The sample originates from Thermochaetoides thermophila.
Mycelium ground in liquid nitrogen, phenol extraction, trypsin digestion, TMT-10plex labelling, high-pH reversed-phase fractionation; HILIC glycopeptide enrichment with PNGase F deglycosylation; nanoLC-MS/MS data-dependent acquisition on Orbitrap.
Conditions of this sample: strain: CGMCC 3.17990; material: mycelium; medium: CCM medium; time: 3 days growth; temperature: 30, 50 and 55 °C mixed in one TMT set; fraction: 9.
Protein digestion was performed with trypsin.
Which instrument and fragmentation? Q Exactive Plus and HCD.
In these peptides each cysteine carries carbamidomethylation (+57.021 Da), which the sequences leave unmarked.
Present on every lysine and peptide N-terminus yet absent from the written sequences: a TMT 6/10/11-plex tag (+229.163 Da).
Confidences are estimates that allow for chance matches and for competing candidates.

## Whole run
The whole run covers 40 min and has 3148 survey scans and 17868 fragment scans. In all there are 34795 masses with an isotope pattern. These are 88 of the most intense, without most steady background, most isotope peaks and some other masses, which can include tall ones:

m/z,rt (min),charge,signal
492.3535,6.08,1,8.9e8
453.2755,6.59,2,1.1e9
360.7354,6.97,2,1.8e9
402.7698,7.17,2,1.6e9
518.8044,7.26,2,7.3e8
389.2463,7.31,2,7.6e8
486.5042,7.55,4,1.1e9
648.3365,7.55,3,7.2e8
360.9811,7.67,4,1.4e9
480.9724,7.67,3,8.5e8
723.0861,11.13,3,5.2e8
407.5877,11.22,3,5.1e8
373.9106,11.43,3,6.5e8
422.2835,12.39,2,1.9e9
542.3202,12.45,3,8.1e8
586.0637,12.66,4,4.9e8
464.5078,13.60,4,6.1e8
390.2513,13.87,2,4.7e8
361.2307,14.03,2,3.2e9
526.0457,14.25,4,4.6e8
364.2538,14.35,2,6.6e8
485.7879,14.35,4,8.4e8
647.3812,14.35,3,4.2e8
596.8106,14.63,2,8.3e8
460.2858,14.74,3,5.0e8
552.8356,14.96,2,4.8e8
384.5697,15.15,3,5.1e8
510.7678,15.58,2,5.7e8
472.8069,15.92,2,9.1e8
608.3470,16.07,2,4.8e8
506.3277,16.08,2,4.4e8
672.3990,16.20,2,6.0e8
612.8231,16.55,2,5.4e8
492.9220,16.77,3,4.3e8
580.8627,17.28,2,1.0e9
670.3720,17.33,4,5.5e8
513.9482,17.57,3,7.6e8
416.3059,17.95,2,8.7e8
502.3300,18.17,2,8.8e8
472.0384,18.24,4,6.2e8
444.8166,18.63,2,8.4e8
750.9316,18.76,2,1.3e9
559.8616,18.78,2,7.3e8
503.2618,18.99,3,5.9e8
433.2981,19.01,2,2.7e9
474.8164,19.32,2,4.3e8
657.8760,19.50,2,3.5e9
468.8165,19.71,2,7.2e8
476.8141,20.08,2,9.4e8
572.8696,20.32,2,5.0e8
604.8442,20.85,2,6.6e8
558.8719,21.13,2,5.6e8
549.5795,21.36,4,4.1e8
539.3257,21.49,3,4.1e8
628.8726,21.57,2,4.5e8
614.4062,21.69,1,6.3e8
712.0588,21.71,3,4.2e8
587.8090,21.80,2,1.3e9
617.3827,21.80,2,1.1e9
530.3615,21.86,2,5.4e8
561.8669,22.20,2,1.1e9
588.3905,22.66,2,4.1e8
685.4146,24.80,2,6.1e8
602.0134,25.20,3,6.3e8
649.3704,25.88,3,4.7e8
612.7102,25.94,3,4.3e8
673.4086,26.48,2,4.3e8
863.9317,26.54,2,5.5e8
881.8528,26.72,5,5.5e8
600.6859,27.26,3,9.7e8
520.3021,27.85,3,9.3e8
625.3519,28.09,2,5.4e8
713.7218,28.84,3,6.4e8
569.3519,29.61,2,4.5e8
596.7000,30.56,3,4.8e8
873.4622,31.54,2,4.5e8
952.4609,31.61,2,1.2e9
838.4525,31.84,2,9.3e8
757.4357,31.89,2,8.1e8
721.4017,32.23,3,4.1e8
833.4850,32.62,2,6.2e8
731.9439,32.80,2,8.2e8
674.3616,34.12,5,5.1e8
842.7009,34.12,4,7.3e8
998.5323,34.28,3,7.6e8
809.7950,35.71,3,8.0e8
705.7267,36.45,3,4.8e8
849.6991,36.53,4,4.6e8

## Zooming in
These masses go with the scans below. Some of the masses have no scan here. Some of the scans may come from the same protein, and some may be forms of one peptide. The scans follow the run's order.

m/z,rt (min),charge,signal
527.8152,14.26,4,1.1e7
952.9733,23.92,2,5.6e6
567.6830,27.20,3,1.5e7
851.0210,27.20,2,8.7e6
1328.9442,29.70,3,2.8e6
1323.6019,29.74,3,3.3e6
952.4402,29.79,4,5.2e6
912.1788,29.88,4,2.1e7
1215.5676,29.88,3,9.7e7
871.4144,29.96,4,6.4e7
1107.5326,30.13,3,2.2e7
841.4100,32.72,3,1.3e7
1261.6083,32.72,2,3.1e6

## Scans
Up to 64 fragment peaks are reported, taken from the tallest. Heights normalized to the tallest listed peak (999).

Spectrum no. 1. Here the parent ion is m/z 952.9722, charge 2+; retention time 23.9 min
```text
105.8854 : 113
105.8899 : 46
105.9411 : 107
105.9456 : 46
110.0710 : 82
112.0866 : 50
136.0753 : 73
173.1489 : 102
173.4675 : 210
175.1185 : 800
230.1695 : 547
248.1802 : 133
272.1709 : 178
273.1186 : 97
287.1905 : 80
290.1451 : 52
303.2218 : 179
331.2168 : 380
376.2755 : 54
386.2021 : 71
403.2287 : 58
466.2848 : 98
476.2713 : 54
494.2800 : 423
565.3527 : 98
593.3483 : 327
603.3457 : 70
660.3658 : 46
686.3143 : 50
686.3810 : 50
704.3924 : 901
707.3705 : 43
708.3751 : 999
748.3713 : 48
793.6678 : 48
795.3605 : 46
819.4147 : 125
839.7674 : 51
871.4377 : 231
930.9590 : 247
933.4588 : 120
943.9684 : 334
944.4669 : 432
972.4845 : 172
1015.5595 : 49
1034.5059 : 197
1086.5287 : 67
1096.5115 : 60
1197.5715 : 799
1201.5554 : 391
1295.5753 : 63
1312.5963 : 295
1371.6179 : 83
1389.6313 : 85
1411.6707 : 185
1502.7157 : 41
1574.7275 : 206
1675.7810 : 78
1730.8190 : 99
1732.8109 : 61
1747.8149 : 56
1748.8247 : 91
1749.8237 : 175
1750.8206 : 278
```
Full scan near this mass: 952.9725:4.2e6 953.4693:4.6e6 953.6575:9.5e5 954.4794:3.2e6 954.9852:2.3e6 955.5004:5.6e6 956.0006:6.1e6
Best match: TYVDYTNDTSLLDR [firm, 99%]
Peak labels:
m/z 708.3751: b4
m/z 704.3924: y6
m/z 175.1185: y1
m/z 1197.5715: y10
m/z 230.1695: intact tag
m/z 944.4669: precursor-17^2
m/z 494.2800: b2
m/z 1201.5554: b8
m/z 331.2168: b1
m/z 943.9684: precursor-18^2
m/z 593.3483: b3
m/z 1312.5963: y11
m/z 871.4377: b5
m/z 1574.7275: y13
m/z 1034.5059: y9
m/z 1411.6707: y12
m/z 303.2218: a1
m/z 972.4845: b6
m/z 819.4147: y7
m/z 933.4588: y8
m/z 1730.8190: b13
m/z 466.2848: a2
m/z 565.3527: a3
m/z 273.1186: y2-17
m/z 1389.6313: b10
m/z 1371.6179: b10-18
m/z 136.0753: immonium Y
m/z 386.2021: y3-17
m/z 603.3457: y5
m/z 1086.5287: b7
m/z 1295.5753: y11-17
m/z 403.2287: y3
m/z 476.2713: b2-18
m/z 290.1451: y2
m/z 686.3810: y6-18
m/z 112.0866: immonium R-17
m/z 1502.7157: b11

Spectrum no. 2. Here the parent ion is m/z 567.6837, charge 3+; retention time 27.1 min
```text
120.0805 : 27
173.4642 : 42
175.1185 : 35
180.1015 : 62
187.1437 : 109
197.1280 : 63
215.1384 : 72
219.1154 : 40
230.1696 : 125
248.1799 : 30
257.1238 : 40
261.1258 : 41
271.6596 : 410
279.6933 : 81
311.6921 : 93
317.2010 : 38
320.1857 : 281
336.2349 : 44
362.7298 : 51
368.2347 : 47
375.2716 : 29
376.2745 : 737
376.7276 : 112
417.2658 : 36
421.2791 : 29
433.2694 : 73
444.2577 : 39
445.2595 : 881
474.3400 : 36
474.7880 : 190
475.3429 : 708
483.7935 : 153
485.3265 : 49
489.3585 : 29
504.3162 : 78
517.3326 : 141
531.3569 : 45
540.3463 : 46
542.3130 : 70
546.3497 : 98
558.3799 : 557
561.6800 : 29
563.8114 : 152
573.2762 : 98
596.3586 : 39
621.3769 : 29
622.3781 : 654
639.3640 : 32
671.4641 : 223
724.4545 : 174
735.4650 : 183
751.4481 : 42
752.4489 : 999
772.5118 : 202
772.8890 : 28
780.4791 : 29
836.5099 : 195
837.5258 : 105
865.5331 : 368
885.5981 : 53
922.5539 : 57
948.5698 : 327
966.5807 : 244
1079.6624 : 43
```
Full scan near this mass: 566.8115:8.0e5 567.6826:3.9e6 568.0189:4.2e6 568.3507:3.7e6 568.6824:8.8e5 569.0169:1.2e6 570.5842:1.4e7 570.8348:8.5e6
Best match: SQPPLLTLM(+15.99)VK [firm, 99%]
Peak labels:
m/z 752.4489: b5
m/z 445.2595: b2
m/z 376.2745: y1
m/z 475.3429: y2
m/z 622.3781: y3
m/z 558.3799: y3-64
m/z 865.5331: b6
m/z 948.5698: b7-18
m/z 966.5807: b7
m/z 671.4641: y4-64
m/z 772.5118: y5-64
m/z 836.5099: y5
m/z 735.4650: y4
m/z 724.4545: a5
m/z 230.1696: intact tag
m/z 187.1437: int. LT-28
m/z 546.3497: precursor-64^3
m/z 311.6921: y3^2
m/z 279.6933: y3-64^2
m/z 215.1384: int. LT
m/z 542.3130: b3
m/z 197.1280: int. LT-18
m/z 885.5981: y6-64
m/z 368.2347: y4^2
m/z 336.2349: y4-64^2
m/z 1079.6624: b8
m/z 261.1258: int. LM(+15.99)
m/z 317.2010: b1
m/z 417.2658: a2
m/z 639.3640: b4
m/z 421.2791: int. PPLL
m/z 561.6800: precursor-18^3

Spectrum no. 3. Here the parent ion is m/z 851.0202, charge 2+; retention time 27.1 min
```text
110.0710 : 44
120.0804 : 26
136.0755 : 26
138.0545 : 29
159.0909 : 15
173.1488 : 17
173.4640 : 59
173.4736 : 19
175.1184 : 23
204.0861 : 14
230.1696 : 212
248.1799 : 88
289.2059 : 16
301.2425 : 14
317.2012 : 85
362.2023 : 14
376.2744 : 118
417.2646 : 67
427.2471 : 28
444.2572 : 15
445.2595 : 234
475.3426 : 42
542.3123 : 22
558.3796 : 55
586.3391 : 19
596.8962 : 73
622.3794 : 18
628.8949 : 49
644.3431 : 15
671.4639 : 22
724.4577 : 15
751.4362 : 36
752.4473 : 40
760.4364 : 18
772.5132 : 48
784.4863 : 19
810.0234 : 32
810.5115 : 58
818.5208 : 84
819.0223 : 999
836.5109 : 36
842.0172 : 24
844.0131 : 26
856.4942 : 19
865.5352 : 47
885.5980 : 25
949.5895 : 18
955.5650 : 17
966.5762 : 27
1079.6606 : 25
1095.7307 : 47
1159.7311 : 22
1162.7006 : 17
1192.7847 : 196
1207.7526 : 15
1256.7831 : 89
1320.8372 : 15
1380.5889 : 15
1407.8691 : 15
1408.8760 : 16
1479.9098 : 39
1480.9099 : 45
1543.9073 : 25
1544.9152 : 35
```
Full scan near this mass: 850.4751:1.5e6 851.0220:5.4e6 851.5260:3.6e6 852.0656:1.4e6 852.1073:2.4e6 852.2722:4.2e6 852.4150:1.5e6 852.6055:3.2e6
The same neutral mass as scan 2, in a different charge state and at about the same time. The peaks in common include that scan's b5, b6, b7, b8, y1, y2, y3 and y5.
Best match: SQPPLLTLM(+15.99)VK [firm, 99%]
Peak labels:
m/z 819.0223: precursor-64^2
m/z 445.2595: b2
m/z 230.1696: intact tag
m/z 1192.7847: y9-64
m/z 376.2744: y1
m/z 1256.7831: y9
m/z 317.2012: b1
m/z 596.8962: y9-64^2
m/z 417.2646: a2
m/z 558.3796: y3-64
m/z 628.8949: y9^2
m/z 772.5132: y5-64
m/z 1095.7307: y8-64
m/z 865.5352: b6
m/z 475.3426: y2
m/z 752.4473: b5
m/z 836.5109: y5
m/z 427.2471: b2-18
m/z 966.5762: b7
m/z 1079.6606: b8
m/z 885.5980: y6-64
m/z 842.0172: precursor-18^2
m/z 671.4639: y4-64
m/z 542.3123: b3
m/z 1159.7311: y8
m/z 622.3794: y3
m/z 949.5895: y6
m/z 1162.7006: b9-64
m/z 289.2059: a1
m/z 724.4577: a5
m/z 1320.8372: y10-64

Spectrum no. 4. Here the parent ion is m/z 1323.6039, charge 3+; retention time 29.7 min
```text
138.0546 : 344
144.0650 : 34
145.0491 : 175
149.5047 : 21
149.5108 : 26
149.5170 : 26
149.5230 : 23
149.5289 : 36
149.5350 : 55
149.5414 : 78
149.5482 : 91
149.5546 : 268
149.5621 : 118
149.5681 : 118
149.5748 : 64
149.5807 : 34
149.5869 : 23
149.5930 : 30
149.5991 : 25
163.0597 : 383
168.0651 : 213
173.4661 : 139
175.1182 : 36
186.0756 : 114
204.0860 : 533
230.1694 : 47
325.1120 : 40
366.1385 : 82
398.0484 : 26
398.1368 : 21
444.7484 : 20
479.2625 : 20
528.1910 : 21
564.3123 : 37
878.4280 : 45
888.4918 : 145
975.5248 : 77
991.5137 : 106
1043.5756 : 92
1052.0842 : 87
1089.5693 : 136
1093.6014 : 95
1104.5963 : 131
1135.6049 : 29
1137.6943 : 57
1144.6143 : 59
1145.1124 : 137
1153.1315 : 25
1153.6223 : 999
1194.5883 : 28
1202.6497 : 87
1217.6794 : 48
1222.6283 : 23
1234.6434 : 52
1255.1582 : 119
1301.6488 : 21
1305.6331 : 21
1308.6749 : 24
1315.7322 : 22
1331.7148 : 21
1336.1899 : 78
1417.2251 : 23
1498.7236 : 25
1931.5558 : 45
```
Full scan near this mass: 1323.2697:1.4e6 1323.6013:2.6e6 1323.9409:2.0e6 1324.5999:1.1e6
Best match: N(+1864.63)TTELILNSPNIEIFR picked at isotope +1 [good, 90%]
Peak labels:
m/z 1153.6223: Y1^2
m/z 204.0860: ox HexNAc
m/z 138.0546: ox HexNAc fragment
m/z 168.0651: ox HexNAc-2H2O
m/z 888.4918: y7
m/z 1089.5693: y9
m/z 1255.1582: Y2^2
m/z 186.0756: ox HexNAc-H2O
m/z 1052.0842: Y0^2
m/z 1202.6497: y10
m/z 366.1385: ox HexHexNAc
m/z 1336.1899: Y3^2
m/z 975.5248: y8
m/z 230.1694: intact tag
m/z 564.3123: y4
m/z 175.1182: y1
m/z 144.0650: ox HexNAc fragment
m/z 1417.2251: Y4^2
m/z 1315.7322: y11
m/z 528.1910: ox Hex2HexNAc
m/z 444.7484: y7^2
m/z 479.2625: y8-18^2

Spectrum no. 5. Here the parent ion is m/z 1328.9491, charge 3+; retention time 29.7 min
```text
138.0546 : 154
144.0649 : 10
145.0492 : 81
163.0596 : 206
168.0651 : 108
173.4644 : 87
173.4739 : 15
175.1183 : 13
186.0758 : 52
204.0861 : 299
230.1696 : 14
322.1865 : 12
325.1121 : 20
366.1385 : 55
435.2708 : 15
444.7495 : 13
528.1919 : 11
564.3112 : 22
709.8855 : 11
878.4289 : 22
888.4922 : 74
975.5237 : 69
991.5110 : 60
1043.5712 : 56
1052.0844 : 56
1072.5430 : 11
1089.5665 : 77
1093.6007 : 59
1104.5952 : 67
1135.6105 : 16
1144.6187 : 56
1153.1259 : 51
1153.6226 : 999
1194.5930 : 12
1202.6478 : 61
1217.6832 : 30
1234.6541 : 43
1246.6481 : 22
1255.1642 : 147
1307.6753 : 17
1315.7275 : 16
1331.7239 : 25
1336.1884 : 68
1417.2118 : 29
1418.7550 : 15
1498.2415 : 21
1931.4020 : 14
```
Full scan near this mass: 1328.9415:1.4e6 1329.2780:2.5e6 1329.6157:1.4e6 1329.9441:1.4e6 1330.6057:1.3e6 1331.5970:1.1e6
Best match: NTTELILNSPNIEIFR plus an N-glycan near 1882 Da; its composition is open [good, 90%]
Peak labels:
m/z 1153.6226: Y1^2
m/z 204.0861: ox HexNAc
m/z 138.0546: ox HexNAc fragment
m/z 1255.1642: Y2^2
m/z 168.0651: ox HexNAc-2H2O
m/z 1089.5665: y9
m/z 888.4922: y7
m/z 975.5237: y8
m/z 1336.1884: Y3^2
m/z 1202.6478: y10
m/z 1052.0844: Y0^2
m/z 366.1385: ox HexHexNAc
m/z 186.0758: ox HexNAc-H2O
m/z 1417.2118: Y4^2
m/z 564.3112: y4
m/z 1498.2415: Y5^2
m/z 1315.7275: y11
m/z 435.2708: y3
m/z 230.1696: intact tag
m/z 175.1183: y1
m/z 444.7495: y7^2
m/z 322.1865: y2
m/z 1072.5430: y9-17
m/z 528.1919: ox Hex2HexNAc
m/z 144.0649: ox HexNAc fragment

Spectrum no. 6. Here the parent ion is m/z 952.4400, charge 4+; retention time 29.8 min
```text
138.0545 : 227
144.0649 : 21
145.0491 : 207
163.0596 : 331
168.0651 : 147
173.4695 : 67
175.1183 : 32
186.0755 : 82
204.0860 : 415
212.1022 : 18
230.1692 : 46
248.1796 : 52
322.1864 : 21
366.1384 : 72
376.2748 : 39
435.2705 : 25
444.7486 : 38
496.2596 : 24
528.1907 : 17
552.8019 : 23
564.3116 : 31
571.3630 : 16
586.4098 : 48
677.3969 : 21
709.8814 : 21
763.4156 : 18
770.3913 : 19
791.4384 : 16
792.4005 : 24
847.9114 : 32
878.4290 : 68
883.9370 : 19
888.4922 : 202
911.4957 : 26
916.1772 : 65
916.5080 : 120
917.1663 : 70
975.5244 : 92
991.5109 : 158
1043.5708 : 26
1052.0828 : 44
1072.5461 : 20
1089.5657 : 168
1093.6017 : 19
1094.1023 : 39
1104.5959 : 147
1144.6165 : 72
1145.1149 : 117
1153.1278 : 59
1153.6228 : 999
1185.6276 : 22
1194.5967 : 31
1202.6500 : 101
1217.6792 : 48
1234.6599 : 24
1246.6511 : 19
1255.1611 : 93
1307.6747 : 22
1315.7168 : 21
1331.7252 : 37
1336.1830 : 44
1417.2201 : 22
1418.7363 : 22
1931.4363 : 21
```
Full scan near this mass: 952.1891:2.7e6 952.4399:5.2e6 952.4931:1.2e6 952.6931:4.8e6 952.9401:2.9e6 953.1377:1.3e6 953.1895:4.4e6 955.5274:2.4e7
Best match: N(+1702.58)TTELILNSPNIEIFR picked at isotope +1 [good, 90%]
Peak labels:
m/z 1153.6228: Y1^2
m/z 204.0860: ox HexNAc
m/z 138.0545: ox HexNAc fragment
m/z 888.4922: y7
m/z 1089.5657: y9
m/z 168.0651: ox HexNAc-2H2O
m/z 1202.6500: y10
m/z 1255.1611: Y2^2
m/z 975.5244: y8
m/z 186.0755: ox HexNAc-H2O
m/z 366.1384: ox HexHexNAc
m/z 230.1692: intact tag
m/z 1336.1830: Y3^2
m/z 1052.0828: Y0^2
m/z 444.7486: y7^2
m/z 175.1183: y1
m/z 564.3116: y4
m/z 435.2705: y3
m/z 1185.6276: y10-17
m/z 1417.2201: Y4^2
m/z 677.3969: y5
m/z 322.1864: y2
m/z 144.0649: ox HexNAc fragment
m/z 1072.5461: y9-17
m/z 212.1022: int. PN
m/z 528.1907: ox Hex2HexNAc
m/z 791.4384: y6

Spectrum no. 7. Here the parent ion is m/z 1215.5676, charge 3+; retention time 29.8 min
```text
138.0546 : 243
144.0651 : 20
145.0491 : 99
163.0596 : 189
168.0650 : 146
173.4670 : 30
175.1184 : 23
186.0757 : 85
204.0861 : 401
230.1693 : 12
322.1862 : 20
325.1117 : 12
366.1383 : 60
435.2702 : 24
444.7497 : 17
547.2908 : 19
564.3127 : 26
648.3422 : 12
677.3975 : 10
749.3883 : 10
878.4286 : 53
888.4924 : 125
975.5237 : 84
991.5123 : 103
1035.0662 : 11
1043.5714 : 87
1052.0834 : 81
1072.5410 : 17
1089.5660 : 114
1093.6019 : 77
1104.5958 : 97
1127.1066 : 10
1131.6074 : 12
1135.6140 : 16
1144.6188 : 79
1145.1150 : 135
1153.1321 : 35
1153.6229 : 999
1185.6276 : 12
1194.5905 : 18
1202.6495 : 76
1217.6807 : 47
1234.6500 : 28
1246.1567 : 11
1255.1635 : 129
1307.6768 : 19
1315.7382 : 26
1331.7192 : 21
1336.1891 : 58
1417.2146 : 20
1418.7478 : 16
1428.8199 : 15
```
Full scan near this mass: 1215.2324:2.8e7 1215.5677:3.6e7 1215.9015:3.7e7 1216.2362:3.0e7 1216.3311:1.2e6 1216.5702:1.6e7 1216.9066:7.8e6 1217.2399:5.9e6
Best match: N(+1540.53)TTELILNSPNIEIFR picked at isotope +1 [good, 90%]
Peak labels:
m/z 1153.6229: Y1^2
m/z 204.0861: ox HexNAc
m/z 138.0546: ox HexNAc fragment
m/z 168.0650: ox HexNAc-2H2O
m/z 1255.1635: Y2^2
m/z 888.4924: y7
m/z 1089.5660: y9
m/z 186.0757: ox HexNAc-H2O
m/z 975.5237: y8
m/z 1052.0834: Y0^2
m/z 1202.6495: y10
m/z 366.1383: ox HexHexNAc
m/z 1336.1891: Y3^2
m/z 1315.7382: y11
m/z 564.3127: y4
m/z 435.2702: y3
m/z 175.1184: y1
m/z 1417.2146: Y4^2
m/z 144.0651: ox HexNAc fragment
m/z 322.1862: y2
m/z 547.2908: y4-17
m/z 444.7497: y7^2
m/z 1072.5410: y9-17
m/z 1428.8199: y12
m/z 230.1693: intact tag
m/z 1185.6276: y10-17
m/z 677.3975: y5

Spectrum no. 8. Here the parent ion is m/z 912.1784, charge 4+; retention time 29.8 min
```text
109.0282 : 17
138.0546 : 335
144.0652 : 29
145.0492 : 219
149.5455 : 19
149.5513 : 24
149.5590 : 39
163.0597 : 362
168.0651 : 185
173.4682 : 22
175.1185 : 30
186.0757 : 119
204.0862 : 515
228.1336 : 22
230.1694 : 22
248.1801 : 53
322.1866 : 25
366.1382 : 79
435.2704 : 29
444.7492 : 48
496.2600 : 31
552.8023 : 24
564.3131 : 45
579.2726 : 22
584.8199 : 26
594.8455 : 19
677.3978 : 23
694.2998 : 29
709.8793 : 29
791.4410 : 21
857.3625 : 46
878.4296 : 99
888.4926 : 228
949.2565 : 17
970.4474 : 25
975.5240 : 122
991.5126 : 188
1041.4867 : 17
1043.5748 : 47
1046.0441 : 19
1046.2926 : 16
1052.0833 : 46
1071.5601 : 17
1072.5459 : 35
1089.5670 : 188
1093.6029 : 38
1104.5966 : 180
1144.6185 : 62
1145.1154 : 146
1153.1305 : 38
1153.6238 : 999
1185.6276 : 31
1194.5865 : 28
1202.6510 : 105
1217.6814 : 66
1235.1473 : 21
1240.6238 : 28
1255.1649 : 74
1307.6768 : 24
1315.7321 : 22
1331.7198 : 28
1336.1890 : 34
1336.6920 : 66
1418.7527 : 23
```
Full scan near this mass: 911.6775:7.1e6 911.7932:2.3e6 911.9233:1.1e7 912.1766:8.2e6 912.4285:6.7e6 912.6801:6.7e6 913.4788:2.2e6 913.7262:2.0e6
Best match: N(+1540.53)TTELILNSPNIEIFR picked at isotope +2 [good, 90%]
Peak labels:
m/z 1153.6238: Y1^2
m/z 204.0862: ox HexNAc
m/z 138.0546: ox HexNAc fragment
m/z 888.4926: y7
m/z 1089.5670: y9
m/z 168.0651: ox HexNAc-2H2O
m/z 975.5240: y8
m/z 186.0757: ox HexNAc-H2O
m/z 1202.6510: y10
m/z 366.1382: ox HexHexNAc
m/z 1255.1649: Y2^2
m/z 1336.6920: Y3^2 M+1
m/z 444.7492: y7^2
m/z 1052.0833: Y0^2
m/z 564.3131: y4
m/z 1072.5459: y9-17
m/z 1336.1890: Y3^2
m/z 1185.6276: y10-17
m/z 175.1185: y1
m/z 435.2704: y3
m/z 144.0652: ox HexNAc fragment
m/z 322.1866: y2
m/z 677.3978: y5
m/z 1315.7321: y11
m/z 228.1336: int. LN
m/z 230.1694: intact tag
m/z 791.4410: y6
m/z 1071.5601: y9-18

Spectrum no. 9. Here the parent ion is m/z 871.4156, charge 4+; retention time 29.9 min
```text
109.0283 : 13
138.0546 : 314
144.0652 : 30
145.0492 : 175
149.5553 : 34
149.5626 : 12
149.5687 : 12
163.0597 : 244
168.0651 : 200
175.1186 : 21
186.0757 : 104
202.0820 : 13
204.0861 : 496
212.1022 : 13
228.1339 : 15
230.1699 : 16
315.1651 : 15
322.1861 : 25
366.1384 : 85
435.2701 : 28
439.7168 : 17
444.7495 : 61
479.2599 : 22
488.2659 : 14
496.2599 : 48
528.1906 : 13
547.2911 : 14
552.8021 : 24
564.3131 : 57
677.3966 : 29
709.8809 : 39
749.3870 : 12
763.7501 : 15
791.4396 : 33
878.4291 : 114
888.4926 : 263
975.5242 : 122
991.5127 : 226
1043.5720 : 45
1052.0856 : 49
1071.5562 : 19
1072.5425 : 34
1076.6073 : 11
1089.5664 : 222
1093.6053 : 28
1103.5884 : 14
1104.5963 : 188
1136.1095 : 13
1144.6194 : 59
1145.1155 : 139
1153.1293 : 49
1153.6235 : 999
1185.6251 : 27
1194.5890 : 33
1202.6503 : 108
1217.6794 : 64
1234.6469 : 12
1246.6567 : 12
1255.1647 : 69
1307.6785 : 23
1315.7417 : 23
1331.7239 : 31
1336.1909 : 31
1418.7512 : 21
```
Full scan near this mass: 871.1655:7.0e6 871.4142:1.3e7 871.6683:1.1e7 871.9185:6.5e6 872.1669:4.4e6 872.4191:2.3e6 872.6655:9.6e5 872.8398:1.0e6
Best match: N(+1378.48)TTELILNSPNIEIFR picked at isotope +1 [good, 90%]
Peak labels:
m/z 1153.6235: Y1^2
m/z 204.0861: ox HexNAc
m/z 138.0546: ox HexNAc fragment
m/z 888.4926: y7
m/z 1089.5664: y9
m/z 168.0651: ox HexNAc-2H2O
m/z 975.5242: y8
m/z 1202.6503: y10
m/z 186.0757: ox HexNAc-H2O
m/z 366.1384: ox HexHexNAc
m/z 1255.1647: Y2^2
m/z 444.7495: y7^2
m/z 564.3131: y4
m/z 1052.0856: Y0^2
m/z 1072.5425: y9-17
m/z 791.4396: y6
m/z 1336.1909: Y3^2
m/z 144.0652: ox HexNAc fragment
m/z 677.3966: y5
m/z 435.2701: y3
m/z 1185.6251: y10-17
m/z 322.1861: y2
m/z 1315.7417: y11
m/z 479.2599: y8-18^2
m/z 175.1186: y1
m/z 1071.5562: y9-18
m/z 230.1699: intact tag
m/z 228.1339: int. LN
m/z 315.1651: int. LNS
m/z 488.2659: y8^2
m/z 547.2911: y4-17
m/z 528.1906: ox Hex2HexNAc
m/z 202.0820: int. NS
m/z 212.1022: int. PN

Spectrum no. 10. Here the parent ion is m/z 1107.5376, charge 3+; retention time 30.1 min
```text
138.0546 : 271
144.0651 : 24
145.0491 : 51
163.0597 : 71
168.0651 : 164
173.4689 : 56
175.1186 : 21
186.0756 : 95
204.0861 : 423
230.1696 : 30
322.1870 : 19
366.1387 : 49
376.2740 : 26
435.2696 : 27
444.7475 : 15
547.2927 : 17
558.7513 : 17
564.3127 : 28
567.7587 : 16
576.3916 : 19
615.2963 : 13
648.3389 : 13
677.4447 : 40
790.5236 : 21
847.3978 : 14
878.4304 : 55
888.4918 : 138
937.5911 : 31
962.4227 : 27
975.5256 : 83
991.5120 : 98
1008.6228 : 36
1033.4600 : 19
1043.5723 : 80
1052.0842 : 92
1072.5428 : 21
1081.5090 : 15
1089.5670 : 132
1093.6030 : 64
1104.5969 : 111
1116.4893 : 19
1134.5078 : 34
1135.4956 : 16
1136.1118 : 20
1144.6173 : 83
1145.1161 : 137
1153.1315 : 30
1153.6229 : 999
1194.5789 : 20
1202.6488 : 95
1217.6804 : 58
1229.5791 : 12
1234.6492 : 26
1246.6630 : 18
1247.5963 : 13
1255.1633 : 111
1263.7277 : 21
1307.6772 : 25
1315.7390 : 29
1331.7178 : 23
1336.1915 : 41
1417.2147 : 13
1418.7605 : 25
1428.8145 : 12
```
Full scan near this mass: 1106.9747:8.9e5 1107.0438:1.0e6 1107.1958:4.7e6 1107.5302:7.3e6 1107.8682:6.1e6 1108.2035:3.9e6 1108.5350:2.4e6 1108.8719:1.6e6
Best match: N(+1216.42)TTELILNSPNIEIFR picked at isotope +1 [good, 90%]
Peak labels:
m/z 1153.6229: Y1^2
m/z 204.0861: ox HexNAc
m/z 138.0546: ox HexNAc fragment
m/z 168.0651: ox HexNAc-2H2O
m/z 888.4918: y7
m/z 1089.5670: y9
m/z 1255.1633: Y2^2
m/z 186.0756: ox HexNAc-H2O
m/z 1202.6488: y10
m/z 1052.0842: Y0^2
m/z 975.5256: y8
m/z 366.1387: ox HexHexNAc
m/z 1336.1915: Y3^2
m/z 230.1696: intact tag
m/z 1315.7390: y11
m/z 564.3127: y4
m/z 435.2696: y3
m/z 144.0651: ox HexNAc fragment
m/z 1072.5428: y9-17
m/z 175.1186: y1
m/z 322.1870: y2
m/z 444.7475: y7^2
m/z 1417.2147: Y4^2
m/z 1428.8145: y12

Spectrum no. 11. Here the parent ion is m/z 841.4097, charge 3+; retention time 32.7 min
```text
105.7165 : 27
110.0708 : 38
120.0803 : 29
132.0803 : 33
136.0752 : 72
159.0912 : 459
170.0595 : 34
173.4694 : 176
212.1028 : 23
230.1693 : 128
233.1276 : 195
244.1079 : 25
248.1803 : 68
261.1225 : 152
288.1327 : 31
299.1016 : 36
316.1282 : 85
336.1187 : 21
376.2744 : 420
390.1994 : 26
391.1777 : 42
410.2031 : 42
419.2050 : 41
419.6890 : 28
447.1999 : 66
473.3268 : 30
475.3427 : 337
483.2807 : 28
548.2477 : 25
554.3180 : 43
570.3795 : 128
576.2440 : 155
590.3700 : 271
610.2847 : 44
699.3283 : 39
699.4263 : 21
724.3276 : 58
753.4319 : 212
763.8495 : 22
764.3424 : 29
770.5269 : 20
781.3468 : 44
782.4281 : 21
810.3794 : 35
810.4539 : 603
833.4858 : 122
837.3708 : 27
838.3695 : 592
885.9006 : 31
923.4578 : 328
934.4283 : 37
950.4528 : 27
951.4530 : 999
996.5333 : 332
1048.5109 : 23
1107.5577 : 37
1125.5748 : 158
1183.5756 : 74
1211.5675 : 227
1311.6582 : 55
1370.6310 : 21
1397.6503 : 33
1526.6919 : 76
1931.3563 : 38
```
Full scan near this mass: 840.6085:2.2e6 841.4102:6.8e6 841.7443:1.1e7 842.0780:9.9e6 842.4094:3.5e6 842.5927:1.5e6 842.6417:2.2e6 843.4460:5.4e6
Best match: CGYNGGLPYWEWGYDVK [firm, 99%]
Peak labels:
m/z 951.4530: b7
m/z 810.4539: y5
m/z 838.3695: b6
m/z 159.0912: immonium W
m/z 376.2744: y1
m/z 475.3427: y2
m/z 996.5333: y6
m/z 923.4578: a7
m/z 590.3700: y3
m/z 1211.5675: b9
m/z 753.4319: y4
m/z 233.1276: int. PY-28
m/z 1125.5748: y7
m/z 576.2440: int. PYWE
m/z 261.1225: int. PY
m/z 230.1693: intact tag
m/z 316.1282: int. WE
m/z 1526.6919: b11
m/z 1183.5756: a9
m/z 136.0752: immonium Y
m/z 447.1999: int. PYW
m/z 724.3276: b4
m/z 1311.6582: y8
m/z 781.3468: b5
m/z 610.2847: b3
m/z 934.4283: b7-17
m/z 1107.5577: y7-18
m/z 810.3794: a6
m/z 1397.6503: b10
m/z 288.1327: int. WE-28
m/z 390.1994: b1
m/z 244.1079: int. WG
m/z 1048.5109: b8
m/z 336.1187: int. GYD

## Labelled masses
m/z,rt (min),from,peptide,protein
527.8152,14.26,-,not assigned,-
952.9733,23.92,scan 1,TYVDYTNDTSLLDR,Trehalase (G0SCB0)
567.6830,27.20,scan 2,SQPPLLTLM(+15.99)VK,Trehalase (G0SCB0)
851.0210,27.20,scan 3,SQPPLLTLM(+15.99)VK,Trehalase (G0SCB0)
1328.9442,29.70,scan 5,NTTELILNSPNIEIFR carrying about 1882 Da of N-glycan of unsettled composition,Tyrosinase copper-binding domain-containing protein (G0S2W4)
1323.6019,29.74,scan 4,N(+1864.63)TTELILNSPNIEIFR picked at isotope +1,Tyrosinase copper-binding domain-containing protein (G0S2W4)
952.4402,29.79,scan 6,N(+1702.58)TTELILNSPNIEIFR picked at isotope +1,Tyrosinase copper-binding domain-containing protein (G0S2W4)
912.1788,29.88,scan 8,N(+1540.53)TTELILNSPNIEIFR picked at isotope +2,Tyrosinase copper-binding domain-containing protein (G0S2W4)
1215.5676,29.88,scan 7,N(+1540.53)TTELILNSPNIEIFR picked at isotope +1,Tyrosinase copper-binding domain-containing protein (G0S2W4)
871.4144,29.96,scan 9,N(+1378.48)TTELILNSPNIEIFR picked at isotope +1,Tyrosinase copper-binding domain-containing protein (G0S2W4)
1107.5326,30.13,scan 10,N(+1216.42)TTELILNSPNIEIFR picked at isotope +1,Tyrosinase copper-binding domain-containing protein (G0S2W4)
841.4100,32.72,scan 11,CGYNGGLPYWEWGYDVK,Tyrosinase copper-binding domain-containing protein (G0S2W4)
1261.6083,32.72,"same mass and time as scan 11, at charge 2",CGYNGGLPYWEWGYDVK,Tyrosinase copper-binding domain-containing protein (G0S2W4)

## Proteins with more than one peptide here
- Scans 1, 2 and 3: 2 peptides of Trehalase (CTHT_0056580, G0SCB0, Chaetomium thermophilum). These scans cover residues 227-251 of its 709 residues.
- Scans 4, 5, 6, 7, 8, 9, 10 and 11: 2 peptides of Tyrosinase copper-binding domain-containing protein (CTHT_0018720, G0S2W4, Chaetomium thermophilum). These scans cover residues 141-157 and 252-267 of its 382 residues.